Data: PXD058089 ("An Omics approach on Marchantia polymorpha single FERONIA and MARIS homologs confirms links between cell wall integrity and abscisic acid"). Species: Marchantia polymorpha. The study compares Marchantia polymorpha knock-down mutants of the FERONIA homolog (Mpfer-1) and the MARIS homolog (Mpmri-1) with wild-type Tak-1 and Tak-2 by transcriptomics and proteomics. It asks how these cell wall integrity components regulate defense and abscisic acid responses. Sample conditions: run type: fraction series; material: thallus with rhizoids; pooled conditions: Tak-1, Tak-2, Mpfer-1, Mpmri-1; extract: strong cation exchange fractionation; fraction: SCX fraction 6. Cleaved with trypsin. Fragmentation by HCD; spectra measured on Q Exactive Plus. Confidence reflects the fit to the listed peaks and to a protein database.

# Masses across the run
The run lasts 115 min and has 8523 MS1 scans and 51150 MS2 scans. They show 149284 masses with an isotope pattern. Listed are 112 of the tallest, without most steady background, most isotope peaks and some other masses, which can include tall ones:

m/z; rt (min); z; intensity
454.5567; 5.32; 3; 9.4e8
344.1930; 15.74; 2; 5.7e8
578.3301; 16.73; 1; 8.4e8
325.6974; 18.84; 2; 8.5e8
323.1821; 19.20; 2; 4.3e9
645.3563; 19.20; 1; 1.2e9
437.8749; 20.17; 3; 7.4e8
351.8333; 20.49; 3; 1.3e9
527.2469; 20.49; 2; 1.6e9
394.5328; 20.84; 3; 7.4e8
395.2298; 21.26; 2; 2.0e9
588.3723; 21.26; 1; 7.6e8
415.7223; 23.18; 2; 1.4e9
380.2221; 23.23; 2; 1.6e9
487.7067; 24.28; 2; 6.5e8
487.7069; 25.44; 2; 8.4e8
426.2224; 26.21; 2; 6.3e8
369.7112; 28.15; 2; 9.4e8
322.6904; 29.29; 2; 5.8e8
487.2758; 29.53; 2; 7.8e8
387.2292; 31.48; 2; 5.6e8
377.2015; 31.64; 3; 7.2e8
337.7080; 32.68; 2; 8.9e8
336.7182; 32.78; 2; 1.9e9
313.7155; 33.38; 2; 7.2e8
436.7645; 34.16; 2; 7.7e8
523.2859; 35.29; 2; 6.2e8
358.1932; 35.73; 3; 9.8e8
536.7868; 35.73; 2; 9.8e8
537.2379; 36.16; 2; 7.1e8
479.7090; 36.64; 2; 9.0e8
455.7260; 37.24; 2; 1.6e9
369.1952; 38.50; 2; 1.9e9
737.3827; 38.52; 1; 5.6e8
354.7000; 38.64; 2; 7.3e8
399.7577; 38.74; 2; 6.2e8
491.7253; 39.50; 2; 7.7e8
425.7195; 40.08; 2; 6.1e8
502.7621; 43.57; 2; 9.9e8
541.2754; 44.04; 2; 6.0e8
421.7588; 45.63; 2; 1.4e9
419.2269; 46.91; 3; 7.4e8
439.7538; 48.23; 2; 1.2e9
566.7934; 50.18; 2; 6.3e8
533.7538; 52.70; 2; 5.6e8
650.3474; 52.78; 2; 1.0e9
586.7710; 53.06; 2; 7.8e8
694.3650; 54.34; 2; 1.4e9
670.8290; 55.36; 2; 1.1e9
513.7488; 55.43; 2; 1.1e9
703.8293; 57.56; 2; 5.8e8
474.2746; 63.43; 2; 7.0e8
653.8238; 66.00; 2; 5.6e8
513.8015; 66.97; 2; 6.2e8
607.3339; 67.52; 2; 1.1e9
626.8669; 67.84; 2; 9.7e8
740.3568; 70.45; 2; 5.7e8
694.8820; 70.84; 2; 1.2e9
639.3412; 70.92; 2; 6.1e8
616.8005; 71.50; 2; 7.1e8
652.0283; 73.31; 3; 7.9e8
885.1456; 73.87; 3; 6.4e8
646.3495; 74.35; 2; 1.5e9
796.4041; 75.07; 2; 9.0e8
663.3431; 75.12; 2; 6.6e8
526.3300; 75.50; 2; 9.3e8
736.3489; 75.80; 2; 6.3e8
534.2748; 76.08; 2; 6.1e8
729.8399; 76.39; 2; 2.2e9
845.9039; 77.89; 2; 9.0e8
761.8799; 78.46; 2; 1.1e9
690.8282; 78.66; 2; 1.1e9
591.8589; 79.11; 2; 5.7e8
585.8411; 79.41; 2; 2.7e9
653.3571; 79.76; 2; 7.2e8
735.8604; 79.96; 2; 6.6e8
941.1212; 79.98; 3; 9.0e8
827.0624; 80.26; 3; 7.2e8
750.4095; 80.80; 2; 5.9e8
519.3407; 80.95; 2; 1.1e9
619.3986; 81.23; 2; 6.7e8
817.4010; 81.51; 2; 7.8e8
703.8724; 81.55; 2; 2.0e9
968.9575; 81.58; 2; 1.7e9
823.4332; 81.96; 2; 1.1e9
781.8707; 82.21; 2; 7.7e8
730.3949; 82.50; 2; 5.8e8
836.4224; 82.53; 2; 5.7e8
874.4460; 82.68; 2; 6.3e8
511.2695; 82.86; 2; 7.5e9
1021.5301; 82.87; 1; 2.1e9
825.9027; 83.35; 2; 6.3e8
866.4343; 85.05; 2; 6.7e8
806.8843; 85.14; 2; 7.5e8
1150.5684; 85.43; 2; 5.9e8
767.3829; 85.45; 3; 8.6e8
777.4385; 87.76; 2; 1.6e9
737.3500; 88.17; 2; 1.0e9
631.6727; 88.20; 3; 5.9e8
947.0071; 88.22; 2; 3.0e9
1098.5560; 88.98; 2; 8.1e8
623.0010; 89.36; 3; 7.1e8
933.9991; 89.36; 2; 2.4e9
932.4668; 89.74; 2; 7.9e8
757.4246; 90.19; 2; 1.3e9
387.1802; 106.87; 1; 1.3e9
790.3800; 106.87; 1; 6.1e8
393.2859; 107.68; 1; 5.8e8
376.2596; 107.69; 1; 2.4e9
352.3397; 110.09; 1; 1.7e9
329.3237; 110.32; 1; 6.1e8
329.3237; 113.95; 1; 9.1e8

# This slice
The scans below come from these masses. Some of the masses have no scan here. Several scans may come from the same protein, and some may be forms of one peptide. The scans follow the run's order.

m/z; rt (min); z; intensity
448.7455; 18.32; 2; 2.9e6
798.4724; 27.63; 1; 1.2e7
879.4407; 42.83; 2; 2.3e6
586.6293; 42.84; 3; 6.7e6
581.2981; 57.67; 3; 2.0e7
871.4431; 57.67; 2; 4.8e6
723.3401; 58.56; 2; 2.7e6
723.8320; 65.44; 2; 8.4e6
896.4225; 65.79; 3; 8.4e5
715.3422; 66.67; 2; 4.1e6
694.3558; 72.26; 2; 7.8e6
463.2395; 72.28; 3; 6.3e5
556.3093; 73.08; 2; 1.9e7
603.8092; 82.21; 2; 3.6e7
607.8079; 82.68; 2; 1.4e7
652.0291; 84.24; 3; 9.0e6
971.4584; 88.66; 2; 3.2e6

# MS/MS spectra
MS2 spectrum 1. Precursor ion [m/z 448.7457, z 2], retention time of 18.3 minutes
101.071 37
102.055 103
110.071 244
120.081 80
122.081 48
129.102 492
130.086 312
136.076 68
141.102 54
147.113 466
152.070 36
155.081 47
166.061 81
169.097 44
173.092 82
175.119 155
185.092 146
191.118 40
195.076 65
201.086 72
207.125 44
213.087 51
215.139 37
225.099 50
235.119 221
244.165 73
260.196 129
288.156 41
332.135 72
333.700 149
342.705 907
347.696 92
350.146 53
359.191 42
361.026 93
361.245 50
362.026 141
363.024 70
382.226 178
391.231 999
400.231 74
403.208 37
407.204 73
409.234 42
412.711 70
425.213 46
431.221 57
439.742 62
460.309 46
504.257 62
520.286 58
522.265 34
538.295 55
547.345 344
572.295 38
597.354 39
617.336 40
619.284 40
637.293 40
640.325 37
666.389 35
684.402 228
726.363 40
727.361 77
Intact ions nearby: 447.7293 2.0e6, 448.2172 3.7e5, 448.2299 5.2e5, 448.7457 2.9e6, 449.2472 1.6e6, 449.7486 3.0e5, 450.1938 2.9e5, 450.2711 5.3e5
Potential peptides: {"DPHSVTLK": "99%"}
Peak assignments: 391.23: y7++, 342.71: y6++, 129.10: y1-H2O, 147.11: y1, 547.35: y5, 130.09: y1-NH3, 110.07: Imm-H, 684.40: y6, 235.12: internal-PH, 382.23: y7-H2O++, 333.70: y6-H2O++, 185.09: a2, 260.20: y2, 332.14: b3-H2O, 195.08: b2-H2O, 439.74: precursor-H2O++, 350.15: b3, 213.09: b2, 361.25: y3, 225.10: internal-HS, 460.31: y4, 425.21: internal-HSVT, 207.13: internal-PH-CO, 288.16: internal-SVT, 637.29: b6, 619.28: b6-H2O, 215.14: internal-TL, 666.39: y6-H2O, 522.27: internal-PHSVT

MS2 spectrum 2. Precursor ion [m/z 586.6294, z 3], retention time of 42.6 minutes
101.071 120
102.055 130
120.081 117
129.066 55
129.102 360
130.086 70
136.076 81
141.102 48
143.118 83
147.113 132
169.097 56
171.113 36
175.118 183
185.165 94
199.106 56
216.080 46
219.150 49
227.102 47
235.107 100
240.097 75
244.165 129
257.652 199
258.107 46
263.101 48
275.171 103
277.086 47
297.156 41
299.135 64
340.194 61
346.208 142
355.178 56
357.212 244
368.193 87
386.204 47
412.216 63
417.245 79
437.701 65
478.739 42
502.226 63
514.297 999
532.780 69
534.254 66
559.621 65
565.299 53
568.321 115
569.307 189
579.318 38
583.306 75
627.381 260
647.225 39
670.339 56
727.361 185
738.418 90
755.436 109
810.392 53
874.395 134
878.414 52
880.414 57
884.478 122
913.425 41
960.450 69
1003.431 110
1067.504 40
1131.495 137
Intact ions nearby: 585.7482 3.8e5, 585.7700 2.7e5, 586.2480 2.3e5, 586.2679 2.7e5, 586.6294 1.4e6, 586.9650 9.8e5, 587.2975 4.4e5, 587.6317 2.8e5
Potential peptides: {"KIDPESGM(ox)EQLPAAGAK": "99%"}
Peak assignments: 514.30: y6, 129.10: y1-H2O, 627.38: y7, 357.21: b3, 257.65: y6++, 727.36: b7, 346.21: y4, 1131.50: b10, 874.40: b8, 147.11: y1, 102.06: Imm-E, 884.48: y9, 101.07: Imm-Q, 1003.43: b9, 755.44: y8, 275.17: y3, 738.42: y8-NH3, 368.19: internal-PAAGA, 417.25: y5, 583.31: b5, 240.10: internal-EQ-H2O, 130.09: y1-NH3, 437.70: b8++, 502.23: b9++, 199.11: internal-PE-CO, 169.10: internal-PA, 670.34: b6, 355.18: b7-H2O++, 129.07: internal-AG, 565.30: b5-H2O, 810.39: b8-CH4SO, 141.10: internal-PA-CO, 227.10: internal-PE, 277.09: internal-M(ox)E, 258.11: internal-EQ, 297.16: internal-PAAG, 1067.50: b10-CH4SO

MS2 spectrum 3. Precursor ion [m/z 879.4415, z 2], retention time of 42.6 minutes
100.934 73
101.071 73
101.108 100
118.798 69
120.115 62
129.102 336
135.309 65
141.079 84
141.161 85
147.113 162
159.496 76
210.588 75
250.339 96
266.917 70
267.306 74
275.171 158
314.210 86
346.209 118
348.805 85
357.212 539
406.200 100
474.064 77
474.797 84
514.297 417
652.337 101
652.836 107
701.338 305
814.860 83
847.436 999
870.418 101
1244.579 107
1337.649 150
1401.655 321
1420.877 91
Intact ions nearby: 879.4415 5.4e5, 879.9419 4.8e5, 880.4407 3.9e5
The same neutral mass as scan 2, at another charge and at about the same time. Recurring here: scan 2's b3, y1, y3, y4 and y6.
Potential peptides: {"KIDPESGM(ox)EQLPAAGAK": "90%"}
Peak assignments: 847.44: precursor-CH4SO++, 357.21: b3, 514.30: y6, 129.10: y1-H2O, 1401.66: y14, 701.34: y14++, 147.11: y1, 275.17: y3, 346.21: y4, 1244.58: b11, 101.11: a1, 101.07: Imm-Q

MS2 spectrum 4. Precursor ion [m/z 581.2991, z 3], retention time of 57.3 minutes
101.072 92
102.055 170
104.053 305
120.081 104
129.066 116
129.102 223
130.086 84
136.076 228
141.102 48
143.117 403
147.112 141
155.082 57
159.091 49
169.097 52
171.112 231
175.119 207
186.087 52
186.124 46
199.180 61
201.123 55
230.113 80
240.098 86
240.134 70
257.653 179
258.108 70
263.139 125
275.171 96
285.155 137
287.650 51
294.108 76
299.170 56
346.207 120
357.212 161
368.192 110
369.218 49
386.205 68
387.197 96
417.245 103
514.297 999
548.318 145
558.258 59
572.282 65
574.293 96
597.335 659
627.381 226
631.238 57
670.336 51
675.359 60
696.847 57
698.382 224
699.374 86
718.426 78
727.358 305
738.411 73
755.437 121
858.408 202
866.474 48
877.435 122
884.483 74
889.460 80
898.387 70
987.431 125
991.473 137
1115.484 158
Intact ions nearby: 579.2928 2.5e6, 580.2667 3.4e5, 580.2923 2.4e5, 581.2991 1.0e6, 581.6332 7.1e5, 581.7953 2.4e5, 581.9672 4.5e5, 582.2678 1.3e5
Against scan 2, this peptide measures about 15.99 Da lighter. The peaks in common include that scan's y3, y4, y5, y6, y6++, y7, y8 and y9. Moved by the same mass: scan 2's b8 to 858.41, b9 to 987.43.
Potential peptides: {"KIDPESGMEQLPAAGAK": "99%"}
Peak assignments: 514.30: y6, 104.05: Imm-M, 727.36: b7, 627.38: y7, 129.10: y1-H2O, 858.41: b8, 257.65: y6++, 102.06: Imm-E, 357.21: b3, 147.11: y1, 987.43: b9, 755.44: y8, 346.21: y4, 129.07: internal-AG, 368.19: internal-PAAGA, 417.25: y5, 275.17: y3, 101.07: Imm-Q, 240.10: internal-EQ-H2O, 130.09: y1-NH3, 230.11: internal-EQ-CO, 884.48: y9, 738.41: y8-NH3, 258.11: internal-EQ, 240.13: internal-PAA, 558.26: b10++, 631.24: internal-PESGME, 201.12: y2-NH3, 169.10: internal-PA, 670.34: b6, 866.47: y9-H2O, 141.10: internal-PA-CO

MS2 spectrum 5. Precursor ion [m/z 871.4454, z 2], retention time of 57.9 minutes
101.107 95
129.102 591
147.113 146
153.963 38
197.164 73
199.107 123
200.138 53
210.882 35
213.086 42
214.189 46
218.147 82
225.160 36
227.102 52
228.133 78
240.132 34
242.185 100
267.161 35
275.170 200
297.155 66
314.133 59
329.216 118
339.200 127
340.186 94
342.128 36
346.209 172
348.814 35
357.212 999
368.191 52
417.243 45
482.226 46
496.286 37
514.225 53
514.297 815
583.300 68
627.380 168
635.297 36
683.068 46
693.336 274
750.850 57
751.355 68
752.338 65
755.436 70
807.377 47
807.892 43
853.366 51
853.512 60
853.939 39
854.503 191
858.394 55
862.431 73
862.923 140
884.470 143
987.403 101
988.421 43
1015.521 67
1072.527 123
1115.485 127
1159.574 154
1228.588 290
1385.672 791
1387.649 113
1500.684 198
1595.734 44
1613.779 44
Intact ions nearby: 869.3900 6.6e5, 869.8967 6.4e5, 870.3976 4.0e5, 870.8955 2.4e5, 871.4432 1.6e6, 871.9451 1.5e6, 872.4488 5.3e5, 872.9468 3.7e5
Same neutral mass as scan 4, in a different charge state. Recurring here: that scan's y1, y3, y4, y5, y6, y7, y8 and y9.
Potential peptides: {"KIDPESGMEQLPAAGAK": "99%"}
Peak assignments: 357.21: b3, 514.30: y6, 1385.67: y14, 129.10: y1-H2O, 1228.59: b11, 693.34: y14++, 275.17: y3, 1500.68: y15, 346.21: y4, 627.38: y7, 1159.57: y12, 147.11: y1, 884.47: y9, 862.92: precursor-NH3++, 339.20: b3-H2O, 1115.49: b10, 1072.53: y11, 199.11: internal-PE-CO, 329.22: a3, 242.19: b2, 101.11: a1, 340.19: b3-NH3, 218.15: y2, 862.43: precursor-H2O++, 755.44: y8, 583.30: b5, 751.36: y15++ isotope, 1015.52: y10, 297.16: internal-PAAG, 314.13: internal-PES, 750.85: y15++, 858.39: b8, 200.14: y2-H2O, 368.19: internal-PAAGA, 227.10: internal-PE, 214.19: a2, 417.24: y5, 1613.78: y16, 213.09: internal-DP, 225.16: b2-NH3, 342.13: internal-DPE, 240.13: internal-PAA

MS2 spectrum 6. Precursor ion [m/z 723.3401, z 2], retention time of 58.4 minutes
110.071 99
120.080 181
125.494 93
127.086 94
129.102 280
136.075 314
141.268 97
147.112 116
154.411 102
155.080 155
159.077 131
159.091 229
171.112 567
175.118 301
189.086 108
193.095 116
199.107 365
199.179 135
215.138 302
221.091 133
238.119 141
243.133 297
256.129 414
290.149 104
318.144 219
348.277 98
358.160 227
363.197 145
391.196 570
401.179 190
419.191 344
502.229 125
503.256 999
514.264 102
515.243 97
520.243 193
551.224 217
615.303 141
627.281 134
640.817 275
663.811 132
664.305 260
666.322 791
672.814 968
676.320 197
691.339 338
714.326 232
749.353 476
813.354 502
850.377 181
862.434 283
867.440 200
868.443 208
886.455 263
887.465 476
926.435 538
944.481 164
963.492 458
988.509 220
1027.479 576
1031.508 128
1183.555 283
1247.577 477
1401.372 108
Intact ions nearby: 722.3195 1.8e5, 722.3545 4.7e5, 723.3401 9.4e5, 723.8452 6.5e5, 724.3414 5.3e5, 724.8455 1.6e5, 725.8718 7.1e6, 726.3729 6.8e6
Potential peptides: {"TPGYTLM(ox)YPSSGR": "99%"}
Peak assignments: 503.26: y5, 672.81: y12++, 666.32: y6, 1027.48: y9, 391.20: a4, 171.11: a2, 926.44: y8, 813.35: y7, 1247.58: y11, 749.35: y7-CH4SO, 963.49: y9-CH4SO, 256.13: b3, 199.11: b2, 419.19: b4, 691.34: precursor-CH4SO++, 136.08: Imm-Y, 215.14: internal-TL, 175.12: y1, 862.43: y8-CH4SO, 640.82: y12-CH4SO++, 664.31: y12-NH3++, 714.33: precursor-H2O++, 318.14: internal-PGY, 520.24: b5, 401.18: b4-H2O, 155.08: internal-PG, 238.12: b3-H2O, 221.09: internal-GY, 663.81: y12-H2O++, 502.23: b5-H2O, 193.10: internal-GY-CO, 127.09: internal-PG-CO

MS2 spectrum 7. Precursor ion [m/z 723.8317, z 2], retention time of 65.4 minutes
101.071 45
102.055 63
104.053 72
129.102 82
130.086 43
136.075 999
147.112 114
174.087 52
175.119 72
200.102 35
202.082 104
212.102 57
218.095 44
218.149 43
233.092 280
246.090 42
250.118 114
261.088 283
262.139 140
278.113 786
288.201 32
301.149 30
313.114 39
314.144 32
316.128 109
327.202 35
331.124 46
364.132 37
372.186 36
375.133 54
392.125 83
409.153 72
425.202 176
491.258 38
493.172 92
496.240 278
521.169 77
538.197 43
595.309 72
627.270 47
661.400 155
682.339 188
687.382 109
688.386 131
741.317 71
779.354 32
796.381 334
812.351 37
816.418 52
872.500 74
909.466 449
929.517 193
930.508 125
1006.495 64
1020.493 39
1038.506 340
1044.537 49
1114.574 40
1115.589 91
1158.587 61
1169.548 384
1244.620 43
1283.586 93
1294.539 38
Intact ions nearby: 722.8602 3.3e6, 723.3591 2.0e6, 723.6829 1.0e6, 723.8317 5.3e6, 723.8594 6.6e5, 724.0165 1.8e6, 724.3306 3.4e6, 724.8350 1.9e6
Potential peptides: {"YNMELNSVAYDK": "99%"}
Peak assignments: 136.08: Imm-Y, 278.11: b2, 909.47: y8, 1169.55: y10, 1038.51: y9, 796.38: y7, 261.09: b2-NH3, 496.24: y4, 682.34: y6, 425.20: y3, 262.14: y2, 147.11: y1, 250.12: a2, 202.08: internal-NS, 1283.59: y11, 392.13: b3-NH3, 129.10: y1-H2O, 521.17: b4-NH3, 595.31: y5, 409.15: b3, 104.05: Imm-M, 102.06: Imm-E, 375.13: internal-NME, 174.09: internal-NS-CO, 218.10: internal-NM-CO, 130.09: y1-NH3, 538.20: b4, 246.09: internal-NM, 1020.49: y9-H2O, 372.19: internal-NSVA, 779.35: y7-NH3, 301.15: internal-NSV

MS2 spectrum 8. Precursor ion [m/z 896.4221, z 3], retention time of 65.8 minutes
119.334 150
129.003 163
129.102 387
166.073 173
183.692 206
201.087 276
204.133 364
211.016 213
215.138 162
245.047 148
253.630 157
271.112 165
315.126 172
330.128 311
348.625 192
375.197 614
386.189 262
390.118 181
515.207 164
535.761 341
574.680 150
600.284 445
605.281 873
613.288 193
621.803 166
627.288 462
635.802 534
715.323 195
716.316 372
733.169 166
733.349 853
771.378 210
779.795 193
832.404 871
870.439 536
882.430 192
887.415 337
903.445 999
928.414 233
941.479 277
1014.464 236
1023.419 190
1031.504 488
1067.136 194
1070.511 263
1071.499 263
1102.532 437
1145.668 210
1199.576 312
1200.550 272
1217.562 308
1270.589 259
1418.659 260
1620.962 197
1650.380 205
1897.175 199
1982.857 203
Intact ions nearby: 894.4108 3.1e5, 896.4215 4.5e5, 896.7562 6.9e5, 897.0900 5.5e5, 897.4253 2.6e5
Potential peptides: {"KQANTNNVAEEAAEDAQAVQTEGNGK": "99%"}
Peak assignments: 903.45: y9, 605.28: y6, 832.40: y8, 733.35: y7, 375.20: y4, 870.44: b8, 635.80: b12++, 1031.50: y10, 627.29: b12-NH3++, 600.28: b11++, 1102.53: y11, 129.10: y1-H2O, 716.32: y7-NH3, 204.13: y2, 535.76: b10++, 1199.58: b11, 330.13: internal-AEE, 1217.56: y12, 941.48: b9, 201.09: internal-AE, 1200.55: y12-NH3, 1070.51: b10, 386.19: b7++, 1270.59: b12, 1014.46: y10-NH3, 928.41: b18++, 771.38: b7, 715.32: y7-H2O, 315.13: internal-DAQ

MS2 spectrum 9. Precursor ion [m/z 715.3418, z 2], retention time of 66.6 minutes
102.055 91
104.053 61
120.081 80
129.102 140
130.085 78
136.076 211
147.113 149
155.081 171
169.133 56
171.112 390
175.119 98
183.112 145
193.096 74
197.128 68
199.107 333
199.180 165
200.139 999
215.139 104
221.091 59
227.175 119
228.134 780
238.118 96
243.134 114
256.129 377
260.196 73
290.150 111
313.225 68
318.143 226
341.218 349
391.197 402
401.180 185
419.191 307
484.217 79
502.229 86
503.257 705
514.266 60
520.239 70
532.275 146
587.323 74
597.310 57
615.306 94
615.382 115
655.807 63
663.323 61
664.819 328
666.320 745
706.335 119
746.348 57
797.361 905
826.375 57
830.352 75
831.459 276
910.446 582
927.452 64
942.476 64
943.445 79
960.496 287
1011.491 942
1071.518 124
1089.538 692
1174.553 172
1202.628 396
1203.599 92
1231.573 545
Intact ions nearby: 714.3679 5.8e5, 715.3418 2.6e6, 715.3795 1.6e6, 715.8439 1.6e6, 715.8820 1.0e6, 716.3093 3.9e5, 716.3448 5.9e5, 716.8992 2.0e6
Against scan 6, this peptide measures about 16.00 Da lighter. The peaks in common include that scan's b2, b3, b4, b5, y1, y5 and y6. Moved by the same mass, divided by the ion's charge: that scan's y7 to 797.36, y8 to 910.45, y9 to 1011.49, y11 to 1231.57, y12++ to 664.82.
Potential peptides: {"TPGYTLMYPSSGR": "99%"}
Peak assignments: 1011.49: y9, 797.36: y7, 228.13: a3, 666.32: y6, 503.26: y5, 910.45: y8, 1231.57: y11, 391.20: a4, 171.11: a2, 256.13: b3, 199.11: b2, 664.82: y12++, 419.19: b4, 318.14: internal-PGY, 136.08: Imm-Y, 401.18: b4-H2O, 1174.55: y10, 155.08: internal-PG, 532.28: internal-PGYTL, 706.34: precursor-H2O++, 215.14: internal-TL, 175.12: y1, 238.12: b3-H2O, 502.23: b5-H2O, 193.10: internal-GY-CO, 520.24: b5, 197.13: internal-TL-H2O, 655.81: y12-H2O++, 104.05: Imm-M, 221.09: internal-GY, 746.35: b7-H2O

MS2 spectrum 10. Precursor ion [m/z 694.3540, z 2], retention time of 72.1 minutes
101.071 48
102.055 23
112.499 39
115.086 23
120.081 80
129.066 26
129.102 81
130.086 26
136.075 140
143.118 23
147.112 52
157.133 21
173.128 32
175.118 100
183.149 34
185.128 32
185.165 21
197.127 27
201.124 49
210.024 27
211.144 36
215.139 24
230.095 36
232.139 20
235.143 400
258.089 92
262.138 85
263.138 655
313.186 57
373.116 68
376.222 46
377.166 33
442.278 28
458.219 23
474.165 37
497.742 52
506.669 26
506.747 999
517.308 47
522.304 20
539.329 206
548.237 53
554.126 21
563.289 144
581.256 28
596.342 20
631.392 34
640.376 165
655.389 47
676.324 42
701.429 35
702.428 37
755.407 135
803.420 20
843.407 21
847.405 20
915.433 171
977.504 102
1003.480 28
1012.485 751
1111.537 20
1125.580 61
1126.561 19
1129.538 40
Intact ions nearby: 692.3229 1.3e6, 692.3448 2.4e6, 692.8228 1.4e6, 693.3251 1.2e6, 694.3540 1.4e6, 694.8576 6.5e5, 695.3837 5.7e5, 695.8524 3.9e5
Potential peptides: {"VYLPC(cam)DTPPGLR": "99%"}
Peak assignments: 506.75: y9++, 1012.49: y9, 263.14: b2, 235.14: a2, 539.33: y5, 915.43: y8, 640.38: y6, 563.29: y10++, 136.08: Imm-Y, 755.41: y7, 175.12: y1, 258.09: internal-PC(cam), 373.12: internal-PC(cam)D, 497.74: y9-H2O++, 376.22: b3, 474.17: internal-PC(cam)DT, 230.10: internal-PC(cam)-CO, 211.14: internal-LP, 183.15: internal-LP-CO, 442.28: y4, 458.22: y8++, 522.30: y5-NH3

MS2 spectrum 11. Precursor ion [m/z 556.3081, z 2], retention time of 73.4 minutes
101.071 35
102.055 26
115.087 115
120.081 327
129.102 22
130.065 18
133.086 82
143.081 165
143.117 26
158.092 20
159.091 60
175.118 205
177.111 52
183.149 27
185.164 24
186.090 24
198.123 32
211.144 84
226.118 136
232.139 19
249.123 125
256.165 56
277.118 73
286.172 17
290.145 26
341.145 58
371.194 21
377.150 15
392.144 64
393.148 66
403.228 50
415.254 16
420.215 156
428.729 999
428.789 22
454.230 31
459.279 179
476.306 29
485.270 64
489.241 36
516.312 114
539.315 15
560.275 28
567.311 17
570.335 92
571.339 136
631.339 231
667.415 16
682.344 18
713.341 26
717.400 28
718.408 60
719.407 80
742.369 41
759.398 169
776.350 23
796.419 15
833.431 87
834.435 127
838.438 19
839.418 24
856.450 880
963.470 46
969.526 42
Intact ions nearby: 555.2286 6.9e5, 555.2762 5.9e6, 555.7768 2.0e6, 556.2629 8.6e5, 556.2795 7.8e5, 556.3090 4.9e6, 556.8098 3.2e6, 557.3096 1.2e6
Potential peptides: {"AALPQDLLDR": "99%"}
Peak assignments: 428.73: y7++, 856.45: y7, 631.34: y5, 175.12: y1, 759.40: y6, 143.08: b2, 420.22: y7-NH3++, 226.12: internal-PQ, 115.09: a2, 516.31: y4, 211.14: internal-LP, 485.27: y8++, 341.15: internal-PQD, 256.17: b3, 403.23: y3, 969.53: y8, 742.37: y6-NH3, 101.07: Imm-Q, 198.12: internal-PQ-CO, 454.23: internal-LPQD, 183.15: internal-LP-CO, 290.15: y2, 839.42: y7-NH3, 371.19: y6-H2O++, 158.09: y1-NH3, 838.44: y7-H2O, 567.31: internal-PQDLL

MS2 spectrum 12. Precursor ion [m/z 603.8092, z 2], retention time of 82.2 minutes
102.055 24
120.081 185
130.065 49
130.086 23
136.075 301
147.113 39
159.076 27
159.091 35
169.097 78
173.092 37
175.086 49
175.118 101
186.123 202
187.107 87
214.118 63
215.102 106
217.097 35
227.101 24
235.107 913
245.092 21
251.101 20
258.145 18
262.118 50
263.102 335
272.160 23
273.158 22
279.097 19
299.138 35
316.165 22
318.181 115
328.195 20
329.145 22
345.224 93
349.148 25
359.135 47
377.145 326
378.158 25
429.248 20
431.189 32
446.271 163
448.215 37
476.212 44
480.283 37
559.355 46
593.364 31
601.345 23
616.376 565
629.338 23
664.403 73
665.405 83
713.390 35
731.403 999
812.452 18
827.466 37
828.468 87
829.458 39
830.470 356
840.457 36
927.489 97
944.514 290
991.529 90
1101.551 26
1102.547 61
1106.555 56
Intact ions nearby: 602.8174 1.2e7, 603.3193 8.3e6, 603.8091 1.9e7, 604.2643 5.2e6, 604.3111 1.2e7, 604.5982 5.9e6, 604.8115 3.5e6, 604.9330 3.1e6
Potential peptides: {"DFNVDGLTGLR": "99%"}
Peak assignments: 731.40: y7, 235.11: a2, 616.38: y6, 830.47: y8, 263.10: b2, 377.15: b3, 944.51: y9, 186.12: internal-NV-CO, 120.08: Imm-F, 446.27: y4, 215.10: internal-VD, 175.12: y1, 927.49: y9-NH3, 345.22: y3, 187.11: internal-VD-CO, 214.12: internal-NV, 262.12: internal-FN, 359.14: b3-H2O, 559.36: y5, 476.21: b4, 448.22: a4, 713.39: y7-H2O, 159.08: internal-TG, 349.15: a3, 272.16: internal-GLT, 329.15: internal-NVD, 245.09: b2-H2O, 429.25: y4-NH3, 328.20: y3-NH3

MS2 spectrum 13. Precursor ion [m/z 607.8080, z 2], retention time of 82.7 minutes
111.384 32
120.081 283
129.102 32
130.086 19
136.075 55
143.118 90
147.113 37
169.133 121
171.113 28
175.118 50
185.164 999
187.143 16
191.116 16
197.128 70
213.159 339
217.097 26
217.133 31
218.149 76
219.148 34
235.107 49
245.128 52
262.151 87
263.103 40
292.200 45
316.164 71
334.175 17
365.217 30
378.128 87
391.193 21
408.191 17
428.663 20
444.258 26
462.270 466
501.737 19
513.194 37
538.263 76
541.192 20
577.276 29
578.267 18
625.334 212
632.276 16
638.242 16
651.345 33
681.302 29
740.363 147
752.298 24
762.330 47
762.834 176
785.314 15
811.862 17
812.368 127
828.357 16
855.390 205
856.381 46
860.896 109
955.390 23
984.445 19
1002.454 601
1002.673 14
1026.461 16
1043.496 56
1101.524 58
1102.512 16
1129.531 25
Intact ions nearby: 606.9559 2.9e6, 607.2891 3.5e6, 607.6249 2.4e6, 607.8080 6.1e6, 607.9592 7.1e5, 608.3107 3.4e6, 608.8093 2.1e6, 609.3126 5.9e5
Potential peptides: {"LVFDDYPFAK": "99%"}
Peak assignments: 185.16: a2, 1002.45: y8, 462.27: y4, 213.16: b2, 120.08: Imm-F, 625.33: y5, 855.39: y7, 740.36: y6, 378.13: internal-FDD, 218.15: y2, 316.16: internal-PFA, 1101.52: y9, 136.08: Imm-Y, 245.13: internal-PF, 235.11: internal-FD-CO, 263.10: internal-FD, 147.11: y1, 129.10: y1-H2O, 217.13: internal-PF-CO, 365.22: y3, 444.26: y4-H2O, 541.19: internal-FDDY, 130.09: y1-NH3, 984.45: y8-H2O, 408.19: internal-YPF

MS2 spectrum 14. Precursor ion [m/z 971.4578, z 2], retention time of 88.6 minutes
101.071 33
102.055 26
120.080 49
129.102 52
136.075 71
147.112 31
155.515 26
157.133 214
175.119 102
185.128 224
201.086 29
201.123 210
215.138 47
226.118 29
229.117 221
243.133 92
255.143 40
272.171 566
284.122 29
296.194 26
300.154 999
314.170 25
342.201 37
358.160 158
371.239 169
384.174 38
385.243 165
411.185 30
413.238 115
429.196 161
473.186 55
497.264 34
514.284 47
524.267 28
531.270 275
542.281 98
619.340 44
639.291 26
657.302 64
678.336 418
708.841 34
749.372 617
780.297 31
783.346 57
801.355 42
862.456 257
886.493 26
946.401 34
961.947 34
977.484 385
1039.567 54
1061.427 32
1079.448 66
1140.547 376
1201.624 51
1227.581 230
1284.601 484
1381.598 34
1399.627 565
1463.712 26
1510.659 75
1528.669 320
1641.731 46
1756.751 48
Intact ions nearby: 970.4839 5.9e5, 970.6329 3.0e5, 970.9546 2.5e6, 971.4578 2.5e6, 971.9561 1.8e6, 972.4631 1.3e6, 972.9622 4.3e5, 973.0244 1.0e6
Potential peptides: {"ALDLEDGSYDIAFC(cam)VPR isolated at M+1": "99%"}
Peak assignments: 300.15: b3, 749.37: y6, 272.17: y2, 1399.63: y12, 1284.60: y11, 678.34: y5, 977.48: y8, 1140.55: y9, 1528.67: y13, 531.27: y4, 862.46: y7, 1227.58: y10, 185.13: b2, 229.12: internal-LD, 157.13: a2, 201.12: internal-LD-CO, 371.24: y3, 385.24: a4, 358.16: internal-DLE, 413.24: b4, 175.12: y1, 542.28: b5, 243.13: internal-LE, 1510.66: y13-H2O, 136.08: Imm-Y, 1079.45: b10, 657.30: b6, 783.35: b8-H2O, 473.19: internal-DLED, 120.08: Imm-F, 514.28: a5, 215.14: internal-LE-CO, 801.36: b8, 255.14: y2-NH3, 342.20: internal-LDL, 961.95: precursor-H2O++, 524.27: b5-H2O, 639.29: b6-H2O, 102.06: Imm-E

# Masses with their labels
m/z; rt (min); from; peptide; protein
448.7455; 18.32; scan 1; DPHSVTLK; Lipoxygenase (A0A176VTJ9)
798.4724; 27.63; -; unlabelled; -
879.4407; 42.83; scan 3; KIDPESGM(ox)EQLPAAGAK; Lipoxygenase (A0A176VTJ9)
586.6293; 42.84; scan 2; KIDPESGM(ox)EQLPAAGAK; Lipoxygenase (A0A176VTJ9)
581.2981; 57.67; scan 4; KIDPESGMEQLPAAGAK; Lipoxygenase (A0A176VTJ9)
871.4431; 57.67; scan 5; KIDPESGMEQLPAAGAK; Lipoxygenase (A0A176VTJ9)
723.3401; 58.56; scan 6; TPGYTLM(ox)YPSSGR; Lipoxygenase (A0A176VTJ9)
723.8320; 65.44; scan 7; YNMELNSVAYDK; Lipoxygenase (A0A176VTJ9)
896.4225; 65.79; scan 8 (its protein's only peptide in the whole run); KQANTNNVAEEAAEDAQAVQTEGNGK; BZIP domain-containing protein (A0A176VMX5) (rests on one peptide)
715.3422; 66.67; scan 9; TPGYTLMYPSSGR; Lipoxygenase (A0A176VTJ9)
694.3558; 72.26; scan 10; VYLPC(cam)DTPPGLR; Lipoxygenase (A0A176VTJ9)
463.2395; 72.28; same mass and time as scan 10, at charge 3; VYLPC(cam)DTPPGLR; Lipoxygenase (A0A176VTJ9)
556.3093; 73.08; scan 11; AALPQDLLDR; Lipoxygenase (A0A176VTJ9)
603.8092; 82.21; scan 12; DFNVDGLTGLR; Lipoxygenase (A0A176VTJ9)
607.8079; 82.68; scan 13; LVFDDYPFAK; Lipoxygenase (A0A176VTJ9)
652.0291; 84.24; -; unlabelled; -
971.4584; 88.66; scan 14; ALDLEDGSYDIAFC(cam)VPR isolated at M+1; Lipoxygenase (A0A176VTJ9)

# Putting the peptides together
- Scans 1, 2, 3, 4, 5, 6, 7, 9, 10, 11, 12, 13 and 14: 9 peptides of Lipoxygenase (AXG93_4776s1140, A0A176VTJ9). These scans cover residues 96-103, 159-175, 244-255, 315-331, 347-357, 678-689, 696-705, 720-729 and 930-942 of its 955 residues.